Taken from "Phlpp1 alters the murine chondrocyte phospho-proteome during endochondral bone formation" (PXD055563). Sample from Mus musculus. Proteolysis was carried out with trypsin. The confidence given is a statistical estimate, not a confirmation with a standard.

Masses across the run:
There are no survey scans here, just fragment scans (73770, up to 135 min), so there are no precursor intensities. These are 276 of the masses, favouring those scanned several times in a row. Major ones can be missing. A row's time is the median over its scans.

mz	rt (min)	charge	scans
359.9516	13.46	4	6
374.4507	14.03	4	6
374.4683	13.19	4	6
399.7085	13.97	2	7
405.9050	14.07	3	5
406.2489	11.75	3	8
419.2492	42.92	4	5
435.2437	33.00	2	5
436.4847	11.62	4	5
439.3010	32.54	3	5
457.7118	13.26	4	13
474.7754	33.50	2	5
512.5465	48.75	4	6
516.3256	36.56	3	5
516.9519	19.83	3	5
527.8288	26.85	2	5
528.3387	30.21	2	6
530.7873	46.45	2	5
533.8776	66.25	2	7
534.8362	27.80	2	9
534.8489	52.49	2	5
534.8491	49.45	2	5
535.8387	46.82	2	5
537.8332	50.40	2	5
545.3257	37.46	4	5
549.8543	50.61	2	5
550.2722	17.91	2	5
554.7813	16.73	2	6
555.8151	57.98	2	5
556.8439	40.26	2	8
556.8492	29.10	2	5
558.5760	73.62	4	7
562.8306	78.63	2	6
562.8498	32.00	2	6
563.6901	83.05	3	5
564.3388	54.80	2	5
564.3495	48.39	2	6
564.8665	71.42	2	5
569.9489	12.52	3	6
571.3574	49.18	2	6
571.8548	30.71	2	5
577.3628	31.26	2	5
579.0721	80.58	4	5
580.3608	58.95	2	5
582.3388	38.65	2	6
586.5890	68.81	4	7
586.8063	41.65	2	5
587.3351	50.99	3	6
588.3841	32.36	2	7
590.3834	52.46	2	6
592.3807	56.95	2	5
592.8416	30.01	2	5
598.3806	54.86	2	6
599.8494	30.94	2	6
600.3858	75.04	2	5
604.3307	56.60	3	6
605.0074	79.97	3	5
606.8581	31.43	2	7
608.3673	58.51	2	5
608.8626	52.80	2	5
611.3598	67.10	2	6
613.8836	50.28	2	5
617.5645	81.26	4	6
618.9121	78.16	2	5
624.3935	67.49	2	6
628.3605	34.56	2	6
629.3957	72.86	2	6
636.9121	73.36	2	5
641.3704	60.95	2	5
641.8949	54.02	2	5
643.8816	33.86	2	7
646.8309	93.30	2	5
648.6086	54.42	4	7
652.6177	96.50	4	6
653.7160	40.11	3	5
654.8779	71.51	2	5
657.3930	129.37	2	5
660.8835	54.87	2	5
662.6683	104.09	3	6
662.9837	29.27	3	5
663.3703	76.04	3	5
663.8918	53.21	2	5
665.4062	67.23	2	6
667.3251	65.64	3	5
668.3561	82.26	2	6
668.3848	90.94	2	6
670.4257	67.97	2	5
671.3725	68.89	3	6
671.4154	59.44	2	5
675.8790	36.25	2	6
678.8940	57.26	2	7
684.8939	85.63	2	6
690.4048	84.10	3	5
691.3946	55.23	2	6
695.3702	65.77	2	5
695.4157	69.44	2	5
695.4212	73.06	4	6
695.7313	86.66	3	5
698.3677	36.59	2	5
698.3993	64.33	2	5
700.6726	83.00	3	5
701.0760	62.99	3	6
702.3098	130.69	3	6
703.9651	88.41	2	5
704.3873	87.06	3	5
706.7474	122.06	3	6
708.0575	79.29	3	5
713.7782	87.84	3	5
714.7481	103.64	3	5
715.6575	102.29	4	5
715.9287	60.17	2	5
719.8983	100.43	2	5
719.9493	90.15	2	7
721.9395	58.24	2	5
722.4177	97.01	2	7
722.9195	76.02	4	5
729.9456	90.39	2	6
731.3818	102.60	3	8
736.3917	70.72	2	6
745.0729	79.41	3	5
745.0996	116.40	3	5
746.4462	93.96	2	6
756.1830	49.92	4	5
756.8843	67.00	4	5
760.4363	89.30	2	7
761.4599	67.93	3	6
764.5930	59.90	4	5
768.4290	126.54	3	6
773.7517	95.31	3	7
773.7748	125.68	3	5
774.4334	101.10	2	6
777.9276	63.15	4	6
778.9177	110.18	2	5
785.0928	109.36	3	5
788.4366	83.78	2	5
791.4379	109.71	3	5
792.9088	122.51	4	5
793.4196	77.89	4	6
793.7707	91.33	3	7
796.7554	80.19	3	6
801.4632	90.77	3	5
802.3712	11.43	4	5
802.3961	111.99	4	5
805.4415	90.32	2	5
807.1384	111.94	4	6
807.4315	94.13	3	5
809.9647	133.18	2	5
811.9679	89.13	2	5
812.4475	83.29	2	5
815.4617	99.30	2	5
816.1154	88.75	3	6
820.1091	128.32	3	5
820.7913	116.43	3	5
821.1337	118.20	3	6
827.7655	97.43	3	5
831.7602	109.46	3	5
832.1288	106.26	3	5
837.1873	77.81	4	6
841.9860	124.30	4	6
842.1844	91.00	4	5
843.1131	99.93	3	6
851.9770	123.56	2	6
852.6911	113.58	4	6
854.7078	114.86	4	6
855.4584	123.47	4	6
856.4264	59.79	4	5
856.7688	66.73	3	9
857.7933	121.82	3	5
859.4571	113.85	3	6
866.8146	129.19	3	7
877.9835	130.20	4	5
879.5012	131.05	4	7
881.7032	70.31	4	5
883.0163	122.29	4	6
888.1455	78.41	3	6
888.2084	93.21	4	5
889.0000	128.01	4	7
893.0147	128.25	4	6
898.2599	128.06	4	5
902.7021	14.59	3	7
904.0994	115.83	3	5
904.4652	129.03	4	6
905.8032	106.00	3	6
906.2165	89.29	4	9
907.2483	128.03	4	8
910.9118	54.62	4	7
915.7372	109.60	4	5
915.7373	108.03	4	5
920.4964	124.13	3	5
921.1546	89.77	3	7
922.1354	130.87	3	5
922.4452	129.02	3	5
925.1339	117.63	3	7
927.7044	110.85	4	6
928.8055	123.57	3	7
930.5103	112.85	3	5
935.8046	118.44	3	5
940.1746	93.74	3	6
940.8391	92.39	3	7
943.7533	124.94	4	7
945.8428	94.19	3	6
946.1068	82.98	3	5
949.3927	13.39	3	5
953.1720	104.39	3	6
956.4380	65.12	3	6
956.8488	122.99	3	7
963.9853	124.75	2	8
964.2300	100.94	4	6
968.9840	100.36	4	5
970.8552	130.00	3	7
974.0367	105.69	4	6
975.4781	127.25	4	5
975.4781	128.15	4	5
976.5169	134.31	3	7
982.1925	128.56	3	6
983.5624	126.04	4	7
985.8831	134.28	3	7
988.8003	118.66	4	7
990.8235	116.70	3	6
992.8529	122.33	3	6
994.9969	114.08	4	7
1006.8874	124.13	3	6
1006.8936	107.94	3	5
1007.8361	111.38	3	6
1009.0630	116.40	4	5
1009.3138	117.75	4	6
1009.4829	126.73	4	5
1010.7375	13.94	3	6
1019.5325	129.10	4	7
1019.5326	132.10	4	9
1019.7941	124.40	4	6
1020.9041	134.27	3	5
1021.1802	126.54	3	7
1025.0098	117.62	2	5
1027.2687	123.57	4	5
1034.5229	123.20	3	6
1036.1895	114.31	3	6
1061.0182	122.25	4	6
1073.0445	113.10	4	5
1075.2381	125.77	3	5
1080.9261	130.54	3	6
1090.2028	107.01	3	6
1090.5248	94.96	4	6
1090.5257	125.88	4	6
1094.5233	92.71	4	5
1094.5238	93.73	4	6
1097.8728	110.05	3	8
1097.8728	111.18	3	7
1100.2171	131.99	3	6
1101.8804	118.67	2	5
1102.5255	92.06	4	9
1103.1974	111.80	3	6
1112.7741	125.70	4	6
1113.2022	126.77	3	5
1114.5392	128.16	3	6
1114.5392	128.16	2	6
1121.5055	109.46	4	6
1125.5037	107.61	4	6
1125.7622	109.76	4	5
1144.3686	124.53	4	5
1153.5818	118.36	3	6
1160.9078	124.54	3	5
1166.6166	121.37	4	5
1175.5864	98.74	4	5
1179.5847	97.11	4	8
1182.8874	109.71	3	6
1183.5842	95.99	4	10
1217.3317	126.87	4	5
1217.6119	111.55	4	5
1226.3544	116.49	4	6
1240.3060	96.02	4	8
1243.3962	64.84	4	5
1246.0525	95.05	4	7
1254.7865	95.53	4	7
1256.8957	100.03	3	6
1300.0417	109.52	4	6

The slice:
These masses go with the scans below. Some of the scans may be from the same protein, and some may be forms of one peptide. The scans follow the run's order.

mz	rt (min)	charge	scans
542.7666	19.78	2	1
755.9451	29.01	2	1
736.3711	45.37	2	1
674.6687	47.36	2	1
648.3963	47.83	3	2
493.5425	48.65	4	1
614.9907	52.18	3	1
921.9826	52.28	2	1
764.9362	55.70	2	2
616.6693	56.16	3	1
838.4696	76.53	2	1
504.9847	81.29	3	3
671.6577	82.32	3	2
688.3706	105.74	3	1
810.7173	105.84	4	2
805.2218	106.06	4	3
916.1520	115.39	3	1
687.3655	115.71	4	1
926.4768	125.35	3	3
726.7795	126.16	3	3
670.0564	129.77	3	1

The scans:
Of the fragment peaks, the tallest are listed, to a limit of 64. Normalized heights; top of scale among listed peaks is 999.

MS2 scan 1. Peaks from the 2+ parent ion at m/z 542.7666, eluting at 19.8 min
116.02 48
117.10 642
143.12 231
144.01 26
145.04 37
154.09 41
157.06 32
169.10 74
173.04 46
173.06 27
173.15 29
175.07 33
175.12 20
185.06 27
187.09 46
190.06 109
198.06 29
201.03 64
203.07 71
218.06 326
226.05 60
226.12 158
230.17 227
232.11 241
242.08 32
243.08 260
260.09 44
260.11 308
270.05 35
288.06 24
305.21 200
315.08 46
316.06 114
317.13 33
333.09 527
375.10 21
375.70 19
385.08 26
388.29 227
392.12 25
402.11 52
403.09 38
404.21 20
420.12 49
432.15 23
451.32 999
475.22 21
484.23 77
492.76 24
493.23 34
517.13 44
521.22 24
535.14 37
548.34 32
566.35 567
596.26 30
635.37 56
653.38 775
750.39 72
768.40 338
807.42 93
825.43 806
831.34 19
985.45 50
Fragment assignments: int. GD (173.06), int. DS-28 (175.07), int. DS-18 (185.06), int. C(cam)G-28 (190.06), int. DS (203.07), int. C(cam)G (218.06), a2 (232.11), b2 (260.11), whole tag (305.21), b3 (317.13), int. C(cam)GD (333.09), y4-18(2+) (375.70), y5-18(2+) (404.21), int. C(cam)GDS (420.12), b4 (432.15), y1 (451.32), y6-18(2+) (484.23), y6(2+) (493.23), y2-18 (548.34), y2 (566.35), y3-18 (635.37), y3 (653.38), y4-18 (750.39), y4 (768.40), y5-18 (807.42), y5 (825.43), y6 (985.45)
Top candidate: VC(cam)GDSDK(tmtpro) [99%]

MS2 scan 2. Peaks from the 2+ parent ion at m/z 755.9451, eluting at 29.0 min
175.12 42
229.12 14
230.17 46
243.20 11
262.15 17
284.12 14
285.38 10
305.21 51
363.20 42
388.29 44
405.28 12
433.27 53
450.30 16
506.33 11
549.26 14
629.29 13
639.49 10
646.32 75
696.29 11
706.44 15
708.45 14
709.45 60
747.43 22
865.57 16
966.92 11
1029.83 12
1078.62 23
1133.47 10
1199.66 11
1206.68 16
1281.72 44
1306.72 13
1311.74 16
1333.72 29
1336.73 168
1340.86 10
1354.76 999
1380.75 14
Fragment assignments: y1 (175.12), y2 (262.15), whole tag (305.21), y3 (363.20), a1 (405.28), b1 (433.27), y5 (549.26), y6-17 (629.29), y6 (646.32), prec-17(2+) (747.43), b2 (865.57), y7 (1078.62)
Top candidate: (tmtpro)-QK(tmtpro)PGETSR [99%]

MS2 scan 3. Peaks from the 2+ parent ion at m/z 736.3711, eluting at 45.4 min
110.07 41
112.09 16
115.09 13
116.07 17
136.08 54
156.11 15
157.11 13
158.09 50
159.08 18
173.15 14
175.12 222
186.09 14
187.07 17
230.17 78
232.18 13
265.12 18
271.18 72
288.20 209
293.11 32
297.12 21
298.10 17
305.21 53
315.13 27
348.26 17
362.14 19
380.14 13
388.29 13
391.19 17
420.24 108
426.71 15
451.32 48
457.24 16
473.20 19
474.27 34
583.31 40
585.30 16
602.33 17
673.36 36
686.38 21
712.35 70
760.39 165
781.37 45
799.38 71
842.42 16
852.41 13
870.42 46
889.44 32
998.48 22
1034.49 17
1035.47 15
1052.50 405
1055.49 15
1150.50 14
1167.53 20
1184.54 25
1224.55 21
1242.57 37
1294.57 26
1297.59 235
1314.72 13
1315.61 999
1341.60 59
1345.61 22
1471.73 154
Fragment assignments: imm R-17 (112.09), imm Y (136.08), y1-18 (157.11), y1-17 (158.09), int. SA (159.08), y1 (175.12), int. QG (186.09), int. GE (187.07), int. YE-28 (265.12), y2-17 (271.18), y2 (288.20), int. YE (293.11), int. QGE-18 (297.12), whole tag (305.21), int. QGE (315.13), int. YES-18 (362.14), int. YES (380.14), b1 (420.24), y4-17 (457.24), y4 (474.27), b2 (583.31), y5-17 (585.30), y5 (602.33), y6 (673.36), b3 (712.35), y7 (760.39), b4-18 (781.37), b4 (799.38), a5 (842.42), b5-18 (852.41), b5 (870.42), y8 (889.44), b6 (998.48), y9-18 (1034.49), y9-17 (1035.47), y9 (1052.50), b7 (1055.49), b8 (1184.54), prec (1471.73)
Top candidate: (tmtpro)-DYESAQGEIR [99%]

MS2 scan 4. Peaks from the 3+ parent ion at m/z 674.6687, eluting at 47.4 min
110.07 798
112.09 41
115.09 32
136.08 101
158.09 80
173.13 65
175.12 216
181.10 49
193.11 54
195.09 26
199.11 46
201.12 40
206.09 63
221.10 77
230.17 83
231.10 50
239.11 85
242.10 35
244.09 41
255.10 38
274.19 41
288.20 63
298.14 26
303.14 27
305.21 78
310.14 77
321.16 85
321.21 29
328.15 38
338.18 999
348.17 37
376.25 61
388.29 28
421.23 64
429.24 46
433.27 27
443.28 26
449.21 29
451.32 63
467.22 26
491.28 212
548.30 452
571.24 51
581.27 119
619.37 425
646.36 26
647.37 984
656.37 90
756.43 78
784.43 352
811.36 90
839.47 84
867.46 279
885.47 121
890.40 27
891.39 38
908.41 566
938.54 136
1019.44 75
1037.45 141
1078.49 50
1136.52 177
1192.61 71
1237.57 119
Fragment assignments: imm H (110.07), imm R-17 (112.09), imm Y (136.08), y1-17 (158.09), int. TV-28 (173.13), y1 (175.12), int. PT-18 (181.10), int. PT (199.11), int. TV (201.12), int. HT-18 (221.10), int. TE (231.10), int. HT (239.11), int. AGD (244.09), whole tag (305.21), int. EPT-18 (310.14), y2-17 (321.16), int. EPT (328.15), y2 (338.18), b1 (376.25), int. HTVE (467.22), b2 (491.28), b3 (548.30), int. PTEAGD (571.24), y5 (581.27), a4 (619.37), b4 (647.37), a5 (756.43), b5 (784.43), y7 (811.36), b6-18 (867.46), b6 (885.47), y8-18 (890.40), y8-17 (891.39), y8 (908.41), y9-18 (1019.44), y9 (1037.45), y10 (1136.52), y11 (1237.57)
Top candidate: (tmtpro)-ADGVHTVEPTEAGDYR selected as M+1 [99%]

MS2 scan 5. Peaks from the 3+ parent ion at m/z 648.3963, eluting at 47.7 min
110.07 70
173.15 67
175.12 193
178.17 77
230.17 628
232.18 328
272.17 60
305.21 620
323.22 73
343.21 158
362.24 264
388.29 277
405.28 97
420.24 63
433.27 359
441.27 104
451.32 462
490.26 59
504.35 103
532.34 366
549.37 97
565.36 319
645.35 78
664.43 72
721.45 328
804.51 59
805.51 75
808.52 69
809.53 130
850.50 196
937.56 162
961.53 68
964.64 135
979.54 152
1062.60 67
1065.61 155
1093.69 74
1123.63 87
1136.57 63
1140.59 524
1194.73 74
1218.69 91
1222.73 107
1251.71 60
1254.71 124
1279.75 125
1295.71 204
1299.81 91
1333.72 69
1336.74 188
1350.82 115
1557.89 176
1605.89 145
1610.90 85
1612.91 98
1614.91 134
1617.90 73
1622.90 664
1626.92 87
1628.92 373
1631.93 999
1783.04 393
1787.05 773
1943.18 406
Fragment assignments: whole tag (305.21), b1 (362.24), a2 (405.28), b2 (433.27), y1 (451.32), a3 (504.35), b3 (532.34), y2 (565.36), y3 (664.43), y4 (721.45), y5 (850.50), y6-18 (961.53), b4 (964.64), y6 (979.54), b5 (1093.69), a6 (1194.73), b6 (1222.73), b7 (1279.75), prec (1943.18)
Top candidate: (tmtpro)-GAVK(tmtpro)EEGVNK(tmtpro) [99%]

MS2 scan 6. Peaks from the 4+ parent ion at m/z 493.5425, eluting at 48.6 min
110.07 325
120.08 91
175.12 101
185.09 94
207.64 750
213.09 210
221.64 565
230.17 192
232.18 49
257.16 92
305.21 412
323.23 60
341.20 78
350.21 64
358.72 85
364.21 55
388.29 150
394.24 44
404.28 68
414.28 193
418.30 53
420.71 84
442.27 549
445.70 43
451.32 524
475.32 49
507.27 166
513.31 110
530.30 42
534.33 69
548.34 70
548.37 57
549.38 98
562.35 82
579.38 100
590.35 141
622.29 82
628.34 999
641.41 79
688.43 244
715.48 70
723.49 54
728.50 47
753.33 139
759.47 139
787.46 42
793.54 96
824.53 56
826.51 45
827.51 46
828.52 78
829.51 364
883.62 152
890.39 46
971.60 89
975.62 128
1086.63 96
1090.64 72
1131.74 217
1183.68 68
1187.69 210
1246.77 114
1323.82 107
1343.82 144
Fragment assignments: imm H (110.07), imm F (120.08), int. DP-28 (185.09), int. DP (213.09), b1(2+) (221.64), b2(2+) (257.16), whole tag (305.21), a1 (414.28), b5(2+) (420.71), b1 (442.27), y1 (451.32), b2 (513.31), b3 (628.34), y2 (883.62), y4 (1131.74), y5 (1246.77), y6 (1343.82)
Top candidate: (tmtpro)-HADPDFTK(tmtpro)K(tmtpro) [99%]

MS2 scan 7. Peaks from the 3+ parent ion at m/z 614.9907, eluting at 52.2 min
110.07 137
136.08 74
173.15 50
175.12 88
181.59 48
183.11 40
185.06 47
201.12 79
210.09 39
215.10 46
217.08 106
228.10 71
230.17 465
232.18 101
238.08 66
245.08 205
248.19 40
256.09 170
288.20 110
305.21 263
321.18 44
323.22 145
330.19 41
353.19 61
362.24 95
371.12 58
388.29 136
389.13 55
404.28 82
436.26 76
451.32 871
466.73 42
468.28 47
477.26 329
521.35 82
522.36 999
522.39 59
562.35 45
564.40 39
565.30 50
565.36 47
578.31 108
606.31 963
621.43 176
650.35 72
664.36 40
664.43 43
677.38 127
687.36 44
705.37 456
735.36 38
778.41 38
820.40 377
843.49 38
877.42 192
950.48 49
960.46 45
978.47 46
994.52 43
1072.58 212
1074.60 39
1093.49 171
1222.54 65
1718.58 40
Fragment assignments: int. VD (215.10), int. TD (217.08), int. DE (245.08), whole tag (305.21), b1 (362.24), int. DGTD (389.13), y1 (451.32), b2 (477.26), y2 (522.36), a3 (578.31), b3 (606.31), y3 (621.43), a4 (677.38), b4-18 (687.36), b4 (705.37), b5 (820.40), b6 (877.42), a7 (950.48), b7-18 (960.46), b7 (978.47), b8 (1093.49), b9 (1222.54)
Top candidate: (tmtpro)-GDEVDGTDEVAK(tmtpro) [99%]

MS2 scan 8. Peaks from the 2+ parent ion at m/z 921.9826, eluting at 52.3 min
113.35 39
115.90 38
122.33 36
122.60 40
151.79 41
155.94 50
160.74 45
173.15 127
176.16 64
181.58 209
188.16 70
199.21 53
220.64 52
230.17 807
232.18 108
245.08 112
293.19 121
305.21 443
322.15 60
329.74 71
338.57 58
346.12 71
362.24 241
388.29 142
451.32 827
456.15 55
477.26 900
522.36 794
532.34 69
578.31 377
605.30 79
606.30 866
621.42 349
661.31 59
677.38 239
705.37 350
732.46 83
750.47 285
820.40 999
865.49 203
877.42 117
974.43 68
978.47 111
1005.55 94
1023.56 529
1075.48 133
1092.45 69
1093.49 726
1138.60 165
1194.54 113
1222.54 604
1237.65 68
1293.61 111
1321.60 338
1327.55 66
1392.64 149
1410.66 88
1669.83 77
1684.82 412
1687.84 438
Same neutral mass as scan 7, at another charge and at about the same time. The peaks in common include scan 7's b5, b6, b7, b8, b9, y1, y2 and y3.
Fragment assignments: int. DE (245.08), whole tag (305.21), int. TDE (346.12), b1 (362.24), y1 (451.32), b2 (477.26), y2 (522.36), a3 (578.31), b3 (606.30), y3 (621.42), a4 (677.38), b4 (705.37), y4-18 (732.46), y4 (750.47), b5 (820.40), y5 (865.49), b6 (877.42), b7 (978.47), y7-18 (1005.55), y7 (1023.56), b8-18 (1075.48), b8 (1093.49), y8 (1138.60), a9 (1194.54), b9 (1222.54), y9 (1237.65), a10 (1293.61), b10 (1321.60), b11 (1392.64)
Top candidate: (tmtpro)-GDEVDGTDEVAK(tmtpro) [99%]

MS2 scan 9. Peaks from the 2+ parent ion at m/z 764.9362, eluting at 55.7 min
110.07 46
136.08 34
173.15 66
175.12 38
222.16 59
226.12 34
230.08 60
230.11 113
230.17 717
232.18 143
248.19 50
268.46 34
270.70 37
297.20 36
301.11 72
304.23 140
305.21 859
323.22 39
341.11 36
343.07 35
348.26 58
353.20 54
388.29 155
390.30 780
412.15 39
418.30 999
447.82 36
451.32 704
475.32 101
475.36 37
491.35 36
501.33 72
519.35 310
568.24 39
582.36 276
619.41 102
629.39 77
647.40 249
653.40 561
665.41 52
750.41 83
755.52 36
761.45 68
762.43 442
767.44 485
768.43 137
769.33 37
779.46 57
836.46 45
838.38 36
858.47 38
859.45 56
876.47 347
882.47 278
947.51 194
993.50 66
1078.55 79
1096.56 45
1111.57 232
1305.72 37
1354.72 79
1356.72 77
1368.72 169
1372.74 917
Fragment assignments: int. N(deam)N (230.08), int. TQ (230.11), int. N(deam)NA (301.11), whole tag (305.21), a1 (390.30), b1 (418.30), y1 (451.32), a2 (491.35), b2-18 (501.33), b2 (519.35), y2 (582.36), a3 (619.41), b3-18 (629.39), b3 (647.40), y3 (653.40), y4-17 (750.41), b4 (762.43), y4 (767.44), b5-18 (858.47), b5-17 (859.45), b5 (876.47), y5 (882.47), b6 (947.51), y6-17 (993.50), b7 (1078.55), y7 (1111.57)
Top candidate: (tmtpro)-ITQN(deam)NAMK(tmtpro) [75%]; or (tmtpro)-ITQNN(deam)AMK(tmtpro) [25%]

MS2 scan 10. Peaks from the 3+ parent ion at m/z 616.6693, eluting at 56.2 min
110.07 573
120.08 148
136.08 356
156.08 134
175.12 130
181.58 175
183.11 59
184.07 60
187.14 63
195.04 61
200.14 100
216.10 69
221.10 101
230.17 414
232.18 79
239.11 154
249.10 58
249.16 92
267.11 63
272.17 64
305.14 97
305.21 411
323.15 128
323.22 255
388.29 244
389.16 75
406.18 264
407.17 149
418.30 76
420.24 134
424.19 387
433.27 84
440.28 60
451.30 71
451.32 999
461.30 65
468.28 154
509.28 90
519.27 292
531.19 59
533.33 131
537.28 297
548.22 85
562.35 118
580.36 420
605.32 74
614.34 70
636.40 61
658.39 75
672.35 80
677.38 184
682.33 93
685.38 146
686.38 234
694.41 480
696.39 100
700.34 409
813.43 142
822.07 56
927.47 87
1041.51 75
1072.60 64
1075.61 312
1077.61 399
Fragment assignments: imm H (110.07), imm Y (136.08), int. HT-18 (221.10), int. HT (239.11), b3-18 (305.14), whole tag (305.21), b3 (323.15), b4-18 (406.18), b4-17 (407.17), b4 (424.19), y1 (451.32), y6-18(2+) (509.28), b5-18 (519.27), b5 (537.28), y2-18 (562.35), y2 (580.36), a6 (672.35), y3-17 (677.38), b6-18 (682.33), y3 (694.41), b6 (700.34), b7 (813.43), b8 (927.47), b9 (1041.51)
Top candidate: ANHTIYINNLNEK(tmtpro) [99%]

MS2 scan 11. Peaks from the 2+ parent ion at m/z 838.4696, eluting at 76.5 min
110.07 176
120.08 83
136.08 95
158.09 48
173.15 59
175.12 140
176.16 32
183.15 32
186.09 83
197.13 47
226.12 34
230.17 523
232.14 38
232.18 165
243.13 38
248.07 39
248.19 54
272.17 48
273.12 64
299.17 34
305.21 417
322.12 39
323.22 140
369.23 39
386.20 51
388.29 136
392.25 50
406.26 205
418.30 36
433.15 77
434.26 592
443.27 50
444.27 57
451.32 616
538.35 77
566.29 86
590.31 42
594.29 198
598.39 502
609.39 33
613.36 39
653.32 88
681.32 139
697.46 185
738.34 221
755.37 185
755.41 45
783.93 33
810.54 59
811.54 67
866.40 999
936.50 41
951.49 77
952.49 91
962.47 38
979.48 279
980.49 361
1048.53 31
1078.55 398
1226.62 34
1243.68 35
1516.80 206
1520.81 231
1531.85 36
Fragment assignments: imm F (120.08), int. GQ-28 (158.09), int. GQ (186.09), int. C(cam)S (248.07), int. SGQ (273.12), int. GQL (299.17), whole tag (305.21), int. SGQL (386.20), a1 (406.26), int. C(cam)SGQ (433.15), b1 (434.26), y1 (451.32), a2 (566.29), b2 (594.29), y2 (598.39), a3 (653.32), b3 (681.32), y3 (697.46), b4 (738.34), y4 (810.54), b5 (866.40), a6 (951.49), a6 iso1 (952.49), b6 (979.48), b7 (1078.55)
Top candidate: (tmtpro)-EC(cam)SGQLVFK(tmtpro) [99%]

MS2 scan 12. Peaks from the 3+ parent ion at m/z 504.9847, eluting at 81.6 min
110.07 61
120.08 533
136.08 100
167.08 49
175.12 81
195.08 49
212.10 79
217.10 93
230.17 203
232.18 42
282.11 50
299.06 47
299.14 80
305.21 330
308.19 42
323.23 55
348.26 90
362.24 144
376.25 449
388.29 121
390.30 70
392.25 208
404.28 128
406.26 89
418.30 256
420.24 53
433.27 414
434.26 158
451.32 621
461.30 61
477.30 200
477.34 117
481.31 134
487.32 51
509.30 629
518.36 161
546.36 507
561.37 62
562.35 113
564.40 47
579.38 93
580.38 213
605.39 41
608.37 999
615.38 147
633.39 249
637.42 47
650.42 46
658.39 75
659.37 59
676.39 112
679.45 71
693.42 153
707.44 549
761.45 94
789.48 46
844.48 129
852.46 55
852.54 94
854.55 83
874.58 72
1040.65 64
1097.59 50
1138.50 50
Fragment assignments: imm F (120.08), whole tag (305.21), b1 (362.24), y1 (451.32), a2 (481.31), b2 (509.30), y2-18 (561.37), y2-17 (562.35), y2 (579.38), a3 (580.38), b3 (608.37), y3-17 (676.39), a4 (679.45), y3 (693.42), b4 (707.44), y4-17 (789.48)
Top candidate: (tmtpro)-GFVVINQK(tmtpro) [99%]

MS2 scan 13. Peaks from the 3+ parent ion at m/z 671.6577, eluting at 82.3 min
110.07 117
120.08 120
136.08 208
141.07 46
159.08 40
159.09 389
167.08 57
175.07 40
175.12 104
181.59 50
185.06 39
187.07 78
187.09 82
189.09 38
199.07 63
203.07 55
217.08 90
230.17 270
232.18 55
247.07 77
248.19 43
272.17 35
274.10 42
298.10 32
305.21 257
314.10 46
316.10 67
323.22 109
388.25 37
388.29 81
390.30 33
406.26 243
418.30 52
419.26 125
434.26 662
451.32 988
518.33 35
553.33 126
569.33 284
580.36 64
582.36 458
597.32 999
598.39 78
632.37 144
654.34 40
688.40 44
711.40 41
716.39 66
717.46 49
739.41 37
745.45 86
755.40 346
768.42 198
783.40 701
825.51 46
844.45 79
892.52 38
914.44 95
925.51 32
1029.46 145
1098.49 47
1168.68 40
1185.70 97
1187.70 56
Fragment assignments: imm Y (136.08), int. EG-28 (159.08), imm W (159.09), int. DS-28 (175.07), int. DS-18 (185.06), int. EG (187.07), int. SE-28 (189.09), int. SE-18 (199.07), int. DS (203.07), int. SE (217.08), int. MD (247.07), int. SEG (274.10), whole tag (305.21), a1 (406.26), b1 (434.26), y1 (451.32), a2 (569.33), y2 (582.36), b2 (597.32), y3 (711.40), a3 (755.40), y4 (768.42), b3 (783.40), b4 (914.44), b5 (1029.46), b6-18 (1098.49)
Top candidate: (tmtpro)-EYWMDSEGEMK(tmtpro) [99%]

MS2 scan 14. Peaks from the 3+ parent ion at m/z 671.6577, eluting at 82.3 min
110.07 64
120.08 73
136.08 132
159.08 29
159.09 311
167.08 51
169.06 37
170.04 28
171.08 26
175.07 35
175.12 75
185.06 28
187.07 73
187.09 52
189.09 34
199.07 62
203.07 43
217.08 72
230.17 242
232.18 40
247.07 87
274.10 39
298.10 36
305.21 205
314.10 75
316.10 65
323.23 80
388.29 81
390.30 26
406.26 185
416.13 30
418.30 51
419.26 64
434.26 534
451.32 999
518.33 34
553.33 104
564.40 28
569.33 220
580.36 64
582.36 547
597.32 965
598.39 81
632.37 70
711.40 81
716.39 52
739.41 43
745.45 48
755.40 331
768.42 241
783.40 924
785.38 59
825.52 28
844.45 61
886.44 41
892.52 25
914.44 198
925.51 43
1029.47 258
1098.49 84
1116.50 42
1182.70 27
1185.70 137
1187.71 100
The same precursor as scan 13 and at about the same time. Recurring here: scan 13's b2, b3, b4, b5, y1, y2, y3 and y4.
Fragment assignments: imm Y (136.08), int. EG-28 (159.08), imm W (159.09), int. EG-18 (169.06), int. DS-28 (175.07), int. DS-18 (185.06), int. EG (187.07), int. SE-28 (189.09), int. SE-18 (199.07), int. DS (203.07), int. SE (217.08), int. MD (247.07), int. SEG (274.10), whole tag (305.21), a1 (406.26), b1 (434.26), y1 (451.32), a2 (569.33), y2 (582.36), b2 (597.32), y3 (711.40), a3 (755.40), y4 (768.42), b3 (783.40), a4 (886.44), b4 (914.44), b5 (1029.47), b6-18 (1098.49), b6 (1116.50)
Top candidate: (tmtpro)-EYWMDSEGEMK(tmtpro) [99%]

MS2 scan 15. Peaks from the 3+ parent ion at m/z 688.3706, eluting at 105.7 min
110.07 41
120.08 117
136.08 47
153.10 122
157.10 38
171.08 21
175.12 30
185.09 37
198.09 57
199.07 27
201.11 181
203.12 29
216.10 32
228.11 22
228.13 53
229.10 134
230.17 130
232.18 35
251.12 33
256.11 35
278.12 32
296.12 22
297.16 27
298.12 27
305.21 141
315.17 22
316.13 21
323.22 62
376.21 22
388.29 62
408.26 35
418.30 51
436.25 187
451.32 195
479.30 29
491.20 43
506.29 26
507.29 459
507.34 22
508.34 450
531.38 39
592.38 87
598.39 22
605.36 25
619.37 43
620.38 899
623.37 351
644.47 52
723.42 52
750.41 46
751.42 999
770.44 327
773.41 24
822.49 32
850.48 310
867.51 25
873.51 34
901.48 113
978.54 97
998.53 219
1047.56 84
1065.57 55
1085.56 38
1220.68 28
Fragment assignments: imm F (120.08), int. SP-28 (157.10), int. SP (185.09), int. QS-18 (198.09), int. PM-28 (201.11), int. QS (216.10), int. VQ (228.13), int. PM (229.10), int. VQS-18 (297.16), int. SPM-18 (298.12), whole tag (305.21), int. VQS (315.17), int. SPM (316.13), a1 (408.26), b1 (436.25), y1 (451.32), a2 (479.30), int. PMFD (491.20), b2 (507.29), y2 (508.34), a3 (592.38), y3-18 (605.36), b3 (620.38), y3 (623.37), a4 (723.42), b4 (751.42), y4 (770.44), a5 (822.49), b5 (850.48), y5 (901.48), b6 (978.54), y6 (998.53), b7-18 (1047.56), b7 (1065.57), y7 (1085.56)
Top candidate: (tmtpro)-MAIMVQSPMFDGK(tmtpro) [99%]

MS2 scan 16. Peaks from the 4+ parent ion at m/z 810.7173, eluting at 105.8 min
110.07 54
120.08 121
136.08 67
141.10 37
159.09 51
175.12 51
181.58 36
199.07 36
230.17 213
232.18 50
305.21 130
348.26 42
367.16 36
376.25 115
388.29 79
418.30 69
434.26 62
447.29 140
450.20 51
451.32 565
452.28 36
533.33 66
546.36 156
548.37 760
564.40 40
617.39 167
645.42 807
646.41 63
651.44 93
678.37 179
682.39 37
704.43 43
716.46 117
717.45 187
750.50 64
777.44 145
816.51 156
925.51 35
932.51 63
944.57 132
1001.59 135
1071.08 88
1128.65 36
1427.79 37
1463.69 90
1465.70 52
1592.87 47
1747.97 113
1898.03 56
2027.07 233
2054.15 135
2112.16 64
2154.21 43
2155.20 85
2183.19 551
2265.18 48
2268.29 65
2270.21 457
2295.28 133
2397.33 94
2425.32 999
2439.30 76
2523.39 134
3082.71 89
Fragment assignments: imm W (159.09), whole tag (305.21), a1 (348.26), b1 (376.25), b2 (447.29), y1 (451.32), b3 (546.36), y2 (548.37), b4 (617.39), y3 (645.42), y4 (716.46), b6 (932.51), y6 (944.57), y13 (1747.97), b14 (2054.15), a15 (2155.20), b15 (2183.19), a17 (2397.33), b17 (2425.32)
Top candidate: (tmtpro)-AAVAWEAGK(tmtpro)PLSIEEIEVAPPK(tmtpro) + a sodium ion in place of a proton (+21.982 Da) (site open) [90%]

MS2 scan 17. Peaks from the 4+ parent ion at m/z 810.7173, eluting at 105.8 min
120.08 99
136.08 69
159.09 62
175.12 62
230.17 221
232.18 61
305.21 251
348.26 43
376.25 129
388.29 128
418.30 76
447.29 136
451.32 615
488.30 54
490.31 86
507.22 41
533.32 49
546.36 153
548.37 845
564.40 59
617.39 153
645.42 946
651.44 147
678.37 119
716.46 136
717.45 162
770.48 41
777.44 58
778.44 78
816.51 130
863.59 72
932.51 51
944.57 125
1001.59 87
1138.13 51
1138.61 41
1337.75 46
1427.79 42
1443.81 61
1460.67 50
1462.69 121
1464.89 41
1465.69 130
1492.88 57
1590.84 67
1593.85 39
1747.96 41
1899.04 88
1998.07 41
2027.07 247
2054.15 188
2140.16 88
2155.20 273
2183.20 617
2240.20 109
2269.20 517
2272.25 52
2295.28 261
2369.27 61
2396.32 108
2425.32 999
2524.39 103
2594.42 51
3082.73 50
Same precursor as scan 16 and at about the same time. Shared peaks include scan 16's b15, b17, y1, y2, y3, y4, y6 and y13.
Fragment assignments: imm W (159.09), whole tag (305.21), a1 (348.26), b1 (376.25), b2 (447.29), y1 (451.32), b3 (546.36), y2 (548.37), b4 (617.39), y3 (645.42), y4 (716.46), b6 (932.51), y6 (944.57), a9 (1464.89), b9 (1492.88), y13 (1747.96), b14 (2054.15), a15 (2155.20), b15 (2183.20), b17 (2425.32), b18 (2524.39)
Top candidate: (tmtpro)-AAVAWEAGK(tmtpro)PLSIEEIEVAPPK(tmtpro) + a sodium ion in place of a proton (+21.982 Da) (site open) [90%]

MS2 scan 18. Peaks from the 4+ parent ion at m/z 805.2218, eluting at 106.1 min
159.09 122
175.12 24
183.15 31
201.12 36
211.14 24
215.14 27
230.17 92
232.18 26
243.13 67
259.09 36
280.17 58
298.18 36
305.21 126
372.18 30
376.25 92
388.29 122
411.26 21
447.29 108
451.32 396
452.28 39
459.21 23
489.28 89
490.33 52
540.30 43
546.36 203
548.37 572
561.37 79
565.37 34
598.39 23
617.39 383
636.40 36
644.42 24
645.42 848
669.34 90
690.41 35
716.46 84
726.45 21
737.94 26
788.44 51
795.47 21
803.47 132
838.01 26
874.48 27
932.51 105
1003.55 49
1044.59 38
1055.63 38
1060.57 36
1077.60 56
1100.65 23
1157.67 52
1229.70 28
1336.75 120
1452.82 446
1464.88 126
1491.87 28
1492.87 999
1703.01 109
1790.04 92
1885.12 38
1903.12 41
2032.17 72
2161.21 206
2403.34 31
Relative to scan 16, the neutral mass is about 21.98 Da lighter. Recurring here: scan 16's b2, b3, b4, b6, y1, y2, y3 and y4. Moved by the same mass: that scan's b14 to 2032.17, b15 to 2161.21, b17 to 2403.34.
Fragment assignments: imm W (159.09), int. PL-28 (183.15), int. LS (201.12), int. PL (211.14), int. IE-28 (215.14), int. IE (243.13), int. EE (259.09), int. PLS-18 (280.17), int. PLS (298.18), whole tag (305.21), int. IEE (372.18), b1 (376.25), int. PLSI (411.26), b2 (447.29), y1 (451.32), int. SIEE (459.21), int. GK(tmtpro) (490.33), int. PLSIE (540.30), b3 (546.36), y2 (548.37), int. AGK(tmtpro) (561.37), b4 (617.39), y3 (645.42), int. PLSIEE (669.34), int. EAGK(tmtpro) (690.41), y4 (716.46), b9-18(2+) (737.94), b10(2+) (795.47), b5 (803.47), b6 (932.51), b7 (1003.55), b8 (1060.57), y19(2+) (1336.75), a9 (1464.88), b9 (1492.87), b11 (1703.01), b12 (1790.04), b13-18 (1885.12), b13 (1903.12), b14 (2032.17), b15 (2161.21), b17 (2403.34)
Top candidate: (tmtpro)-AAVAWEAGK(tmtpro)PLSIEEIEVAPPK(tmtpro) [99%]

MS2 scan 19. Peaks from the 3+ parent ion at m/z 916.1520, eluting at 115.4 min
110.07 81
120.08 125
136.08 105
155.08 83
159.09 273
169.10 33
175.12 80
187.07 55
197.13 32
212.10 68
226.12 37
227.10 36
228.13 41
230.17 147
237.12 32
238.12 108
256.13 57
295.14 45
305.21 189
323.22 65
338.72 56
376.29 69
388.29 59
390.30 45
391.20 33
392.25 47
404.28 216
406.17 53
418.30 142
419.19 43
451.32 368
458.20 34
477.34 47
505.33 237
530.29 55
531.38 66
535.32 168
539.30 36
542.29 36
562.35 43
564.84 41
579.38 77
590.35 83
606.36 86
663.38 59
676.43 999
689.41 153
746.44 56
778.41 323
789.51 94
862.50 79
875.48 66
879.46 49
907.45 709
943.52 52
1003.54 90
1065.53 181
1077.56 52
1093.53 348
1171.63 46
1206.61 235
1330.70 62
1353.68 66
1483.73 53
Fragment assignments: imm F (120.08), imm Y (136.08), int. GP (155.08), imm W (159.09), int. EG (187.07), int. GPG (212.10), int. PQ (226.12), int. PGT-18 (238.12), int. PGT (256.13), whole tag (305.21), y3(2+) (338.72), a1 (376.29), b1 (404.28), int. PGTY (419.19), y1 (451.32), b2 (535.32), y2-17 (562.35), y2 (579.38), b3 (606.36), b4 (663.38), y3 (676.43), b5 (778.41), y4 (789.51), a6 (879.46), b6 (907.45), a7 (1065.53), b7 (1093.53), b8 (1206.61), b9 (1353.68)
Top candidate: (tmtpro)-VMAGDEWLFEGPGTYIPQK(tmtpro) [99%]

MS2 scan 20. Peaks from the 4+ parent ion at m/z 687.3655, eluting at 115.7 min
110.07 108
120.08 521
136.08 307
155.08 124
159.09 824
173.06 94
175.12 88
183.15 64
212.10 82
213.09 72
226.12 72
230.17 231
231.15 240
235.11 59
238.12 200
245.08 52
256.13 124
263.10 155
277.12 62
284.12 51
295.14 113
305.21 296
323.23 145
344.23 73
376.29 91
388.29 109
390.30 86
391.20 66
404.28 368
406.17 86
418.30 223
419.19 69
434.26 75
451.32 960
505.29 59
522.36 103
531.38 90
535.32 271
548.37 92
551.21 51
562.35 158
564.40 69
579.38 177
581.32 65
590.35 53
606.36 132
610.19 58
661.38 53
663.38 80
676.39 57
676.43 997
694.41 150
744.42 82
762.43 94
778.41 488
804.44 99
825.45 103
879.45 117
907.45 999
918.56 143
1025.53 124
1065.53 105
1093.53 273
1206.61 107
Same neutral mass as scan 19, at another charge and at about the same time. Shared peaks include that scan's b4, b5, b6, b7, b8, y1, y2 and y3.
Fragment assignments: imm F (120.08), imm Y (136.08), int. GP (155.08), imm W (159.09), int. GD (173.06), int. GPG (212.10), int. PQ (226.12), int. PGT-18 (238.12), int. DE (245.08), int. PGT (256.13), int. FE (277.12), int. EGP (284.12), whole tag (305.21), a1 (376.29), b1 (404.28), int. PGTY (419.19), y1 (451.32), b2 (535.32), y2-17 (562.35), y2 (579.38), b3 (606.36), b4 (663.38), y3 (676.43), b5 (778.41), a6 (879.45), b6 (907.45), a7 (1065.53), b7 (1093.53), b8 (1206.61)
Top candidate: (tmtpro)-VMAGDEWLFEGPGTYIPQK(tmtpro) [99%]

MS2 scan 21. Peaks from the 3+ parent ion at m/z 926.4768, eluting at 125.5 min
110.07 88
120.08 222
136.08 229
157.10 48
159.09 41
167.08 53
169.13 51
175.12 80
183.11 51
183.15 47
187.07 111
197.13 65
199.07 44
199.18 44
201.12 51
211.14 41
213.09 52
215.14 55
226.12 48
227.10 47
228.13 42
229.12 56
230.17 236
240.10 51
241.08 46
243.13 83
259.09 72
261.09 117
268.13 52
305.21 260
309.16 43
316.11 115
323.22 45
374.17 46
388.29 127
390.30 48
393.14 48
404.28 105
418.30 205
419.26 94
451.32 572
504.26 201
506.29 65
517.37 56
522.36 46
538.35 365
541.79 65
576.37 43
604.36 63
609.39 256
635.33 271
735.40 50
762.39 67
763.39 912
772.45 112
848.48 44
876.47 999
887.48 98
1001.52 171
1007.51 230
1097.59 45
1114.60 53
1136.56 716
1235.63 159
Fragment assignments: imm Y (136.08), int. VG (157.10), int. GE (187.07), int. EV-28 (201.12), int. EL-28 (215.14), int. IN (228.13), int. EV (229.12), int. EE-18 (241.08), int. EL (243.13), int. EE (259.09), int. ME (261.09), whole tag (305.21), int. GEE (316.11), int. IME (374.17), int. NDY (393.14), b1 (419.26), y1 (451.32), b2 (506.29), y2 (538.35), y3 (609.39), b3 (635.33), a4 (735.40), b4 (763.39), y4 (772.45), a5 (848.48), b5 (876.47), y5 (887.48), y6 (1001.52), b6 (1007.51), y7-17 (1097.59), y7 (1114.60), b7 (1136.56), b8 (1235.63)
Top candidate: (tmtpro)-NSEQIMEVGEELINDYASK(tmtpro) [99%]

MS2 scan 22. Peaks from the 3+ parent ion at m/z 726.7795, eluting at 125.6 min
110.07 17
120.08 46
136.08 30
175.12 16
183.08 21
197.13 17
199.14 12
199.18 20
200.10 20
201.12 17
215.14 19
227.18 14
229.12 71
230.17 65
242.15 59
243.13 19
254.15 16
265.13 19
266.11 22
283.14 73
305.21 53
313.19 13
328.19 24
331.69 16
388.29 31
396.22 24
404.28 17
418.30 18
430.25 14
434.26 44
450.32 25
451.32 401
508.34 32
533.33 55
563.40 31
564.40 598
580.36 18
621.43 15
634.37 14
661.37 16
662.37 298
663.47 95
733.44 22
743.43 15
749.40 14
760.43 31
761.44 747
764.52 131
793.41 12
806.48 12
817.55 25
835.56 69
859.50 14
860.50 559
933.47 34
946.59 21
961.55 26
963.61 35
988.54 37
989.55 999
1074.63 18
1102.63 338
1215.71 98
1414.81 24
Fragment assignments: int. VV (199.14), int. II-28 (199.18), int. QA (200.10), int. TV (201.12), int. EI-28 (215.14), int. II (227.18), int. VE (229.12), int. IQ (242.15), int. EI (243.13), whole tag (305.21), int. IQA (313.19), int. VEV (328.19), b1 (434.26), y1 (451.32), b2 (533.33), y2 (564.40), a3 (634.37), b3 (662.37), y3 (663.47), a4 (733.44), b4-18 (743.43), b4 (761.44), y4 (764.52), y5-18 (817.55), y5 (835.56), b5 (860.50), y6-17 (946.59), a6 (961.55), y6 (963.61), b6 (989.55), a7 (1074.63), b7 (1102.63), b8 (1215.71), b10 (1414.81)
Top candidate: (tmtpro)-EVEVVEIIQATVIK(tmtpro) [99%]

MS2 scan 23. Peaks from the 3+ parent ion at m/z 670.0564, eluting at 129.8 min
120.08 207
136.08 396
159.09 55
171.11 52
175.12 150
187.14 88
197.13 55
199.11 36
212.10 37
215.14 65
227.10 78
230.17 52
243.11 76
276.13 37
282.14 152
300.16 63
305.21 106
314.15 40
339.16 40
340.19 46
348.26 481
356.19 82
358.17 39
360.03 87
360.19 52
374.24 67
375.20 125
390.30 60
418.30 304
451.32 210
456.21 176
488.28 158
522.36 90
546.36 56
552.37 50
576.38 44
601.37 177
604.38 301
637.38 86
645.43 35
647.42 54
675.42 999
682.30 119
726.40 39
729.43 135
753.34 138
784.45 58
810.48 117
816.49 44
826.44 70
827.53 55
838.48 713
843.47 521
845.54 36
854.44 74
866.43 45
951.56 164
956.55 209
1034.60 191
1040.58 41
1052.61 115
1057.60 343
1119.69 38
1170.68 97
Fragment assignments: imm Y (136.08), imm W (159.09), y1 (175.12), int. LT-28 (187.14), int. LT-18 (197.13), int. LT (215.14), int. NQ (243.11), whole tag (305.21), int. INQ (356.19), y3-17 (358.17), y3 (375.20), a1 (390.30), b1 (418.30), y4 (488.28), a2 (576.38), y5 (601.37), b2 (604.38), a3 (647.42), b3 (675.42), y6 (729.43), a4 (810.48), y7-17 (826.44), b4 (838.48), y7 (843.47), b5 (951.56), y8 (956.55), b6-18 (1034.60), y9-17 (1040.58), b6 (1052.61), y9 (1057.60), y10 (1170.68)
Top candidate: (tmtpro)-LWAYLTINQLLAER [99%]

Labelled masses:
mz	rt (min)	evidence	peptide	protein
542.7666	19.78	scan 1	VC(cam)GDSDK(tmtpro)	Cct6a
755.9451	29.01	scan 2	(tmtpro)-QK(tmtpro)PGETSR	Sub1
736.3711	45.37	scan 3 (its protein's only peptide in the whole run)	(tmtpro)-DYESAQGEIR	Uaca (rests on one peptide)
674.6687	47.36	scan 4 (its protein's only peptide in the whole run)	(tmtpro)-ADGVHTVEPTEAGDYR selected as M+1	Tmed1 (rests on one peptide)
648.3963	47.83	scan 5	(tmtpro)-GAVK(tmtpro)EEGVNK(tmtpro)	Parp1
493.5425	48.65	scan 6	(tmtpro)-HADPDFTK(tmtpro)K(tmtpro)	Itih2
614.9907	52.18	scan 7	(tmtpro)-GDEVDGTDEVAK(tmtpro)	Parp1
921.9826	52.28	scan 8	(tmtpro)-GDEVDGTDEVAK(tmtpro)	Parp1
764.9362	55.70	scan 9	(tmtpro)-ITQN(deam)NAMK(tmtpro) (site uncertain)	Snrpa
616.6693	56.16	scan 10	ANHTIYINNLNEK(tmtpro)	Snrpa
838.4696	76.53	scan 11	(tmtpro)-EC(cam)SGQLVFK(tmtpro)	Parp1
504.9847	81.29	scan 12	(tmtpro)-GFVVINQK(tmtpro)	Cct6a (or a close relative)
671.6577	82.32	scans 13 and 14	(tmtpro)-EYWMDSEGEMK(tmtpro)	Sub1
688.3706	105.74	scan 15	(tmtpro)-MAIMVQSPMFDGK(tmtpro)	Parp1
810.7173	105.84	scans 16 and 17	(tmtpro)-AAVAWEAGK(tmtpro)PLSIEEIEVAPPK(tmtpro), carrying a sodium ion in place of a proton (+21.982 Da) at an undetermined site	Adh5
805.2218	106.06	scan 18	(tmtpro)-AAVAWEAGK(tmtpro)PLSIEEIEVAPPK(tmtpro)	Adh5
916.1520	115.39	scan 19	(tmtpro)-VMAGDEWLFEGPGTYIPQK(tmtpro)	Mvp
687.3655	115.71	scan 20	(tmtpro)-VMAGDEWLFEGPGTYIPQK(tmtpro)	Mvp
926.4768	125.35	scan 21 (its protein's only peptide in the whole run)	(tmtpro)-NSEQIMEVGEELINDYASK(tmtpro)	Emc2 (rests on one peptide)
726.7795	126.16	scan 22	(tmtpro)-EVEVVEIIQATVIK(tmtpro)	Mvp
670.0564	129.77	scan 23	(tmtpro)-LWAYLTINQLLAER	Itih2

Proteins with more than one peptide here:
- Scans 1 and 12: 2 peptides of T-complex protein 1 subunit zeta (Cct6a, P80317). These scans cover residues 281-295 of its 531 residues. 1 of the peptides could also come from a close relative.
- Scans 2, 13 and 14: 2 peptides of Activated RNA polymerase II transcriptional coactivator p15 (Sub1, P11031). These scans cover residues 40-47 and 87-97 of its 127 residues.
- Scans 5, 7, 8, 11 and 15: 4 peptides of Poly [ADP-ribose] polymerase (Parp1, Q921K2). These scans cover residues 35-47, 210-221, 298-306 and 509-518 of its 1014 residues.
- Scans 6 and 23: 2 peptides of Inter-alpha-trypsin inhibitor heavy chain H2 (Itih2, Q61703). These scans cover residues 574-596 of its 946 residues.
- Scans 9 and 10: 2 peptides of U1 small nuclear ribonucleoprotein A (Snrpa, Q62189). These scans cover residues 14-26 and 274-281 of its 287 residues.
- Scans 19, 20 and 22: 2 peptides of Major vault protein (Mvp, Q9EQK5). These scans cover residues 137-169 of its 861 residues.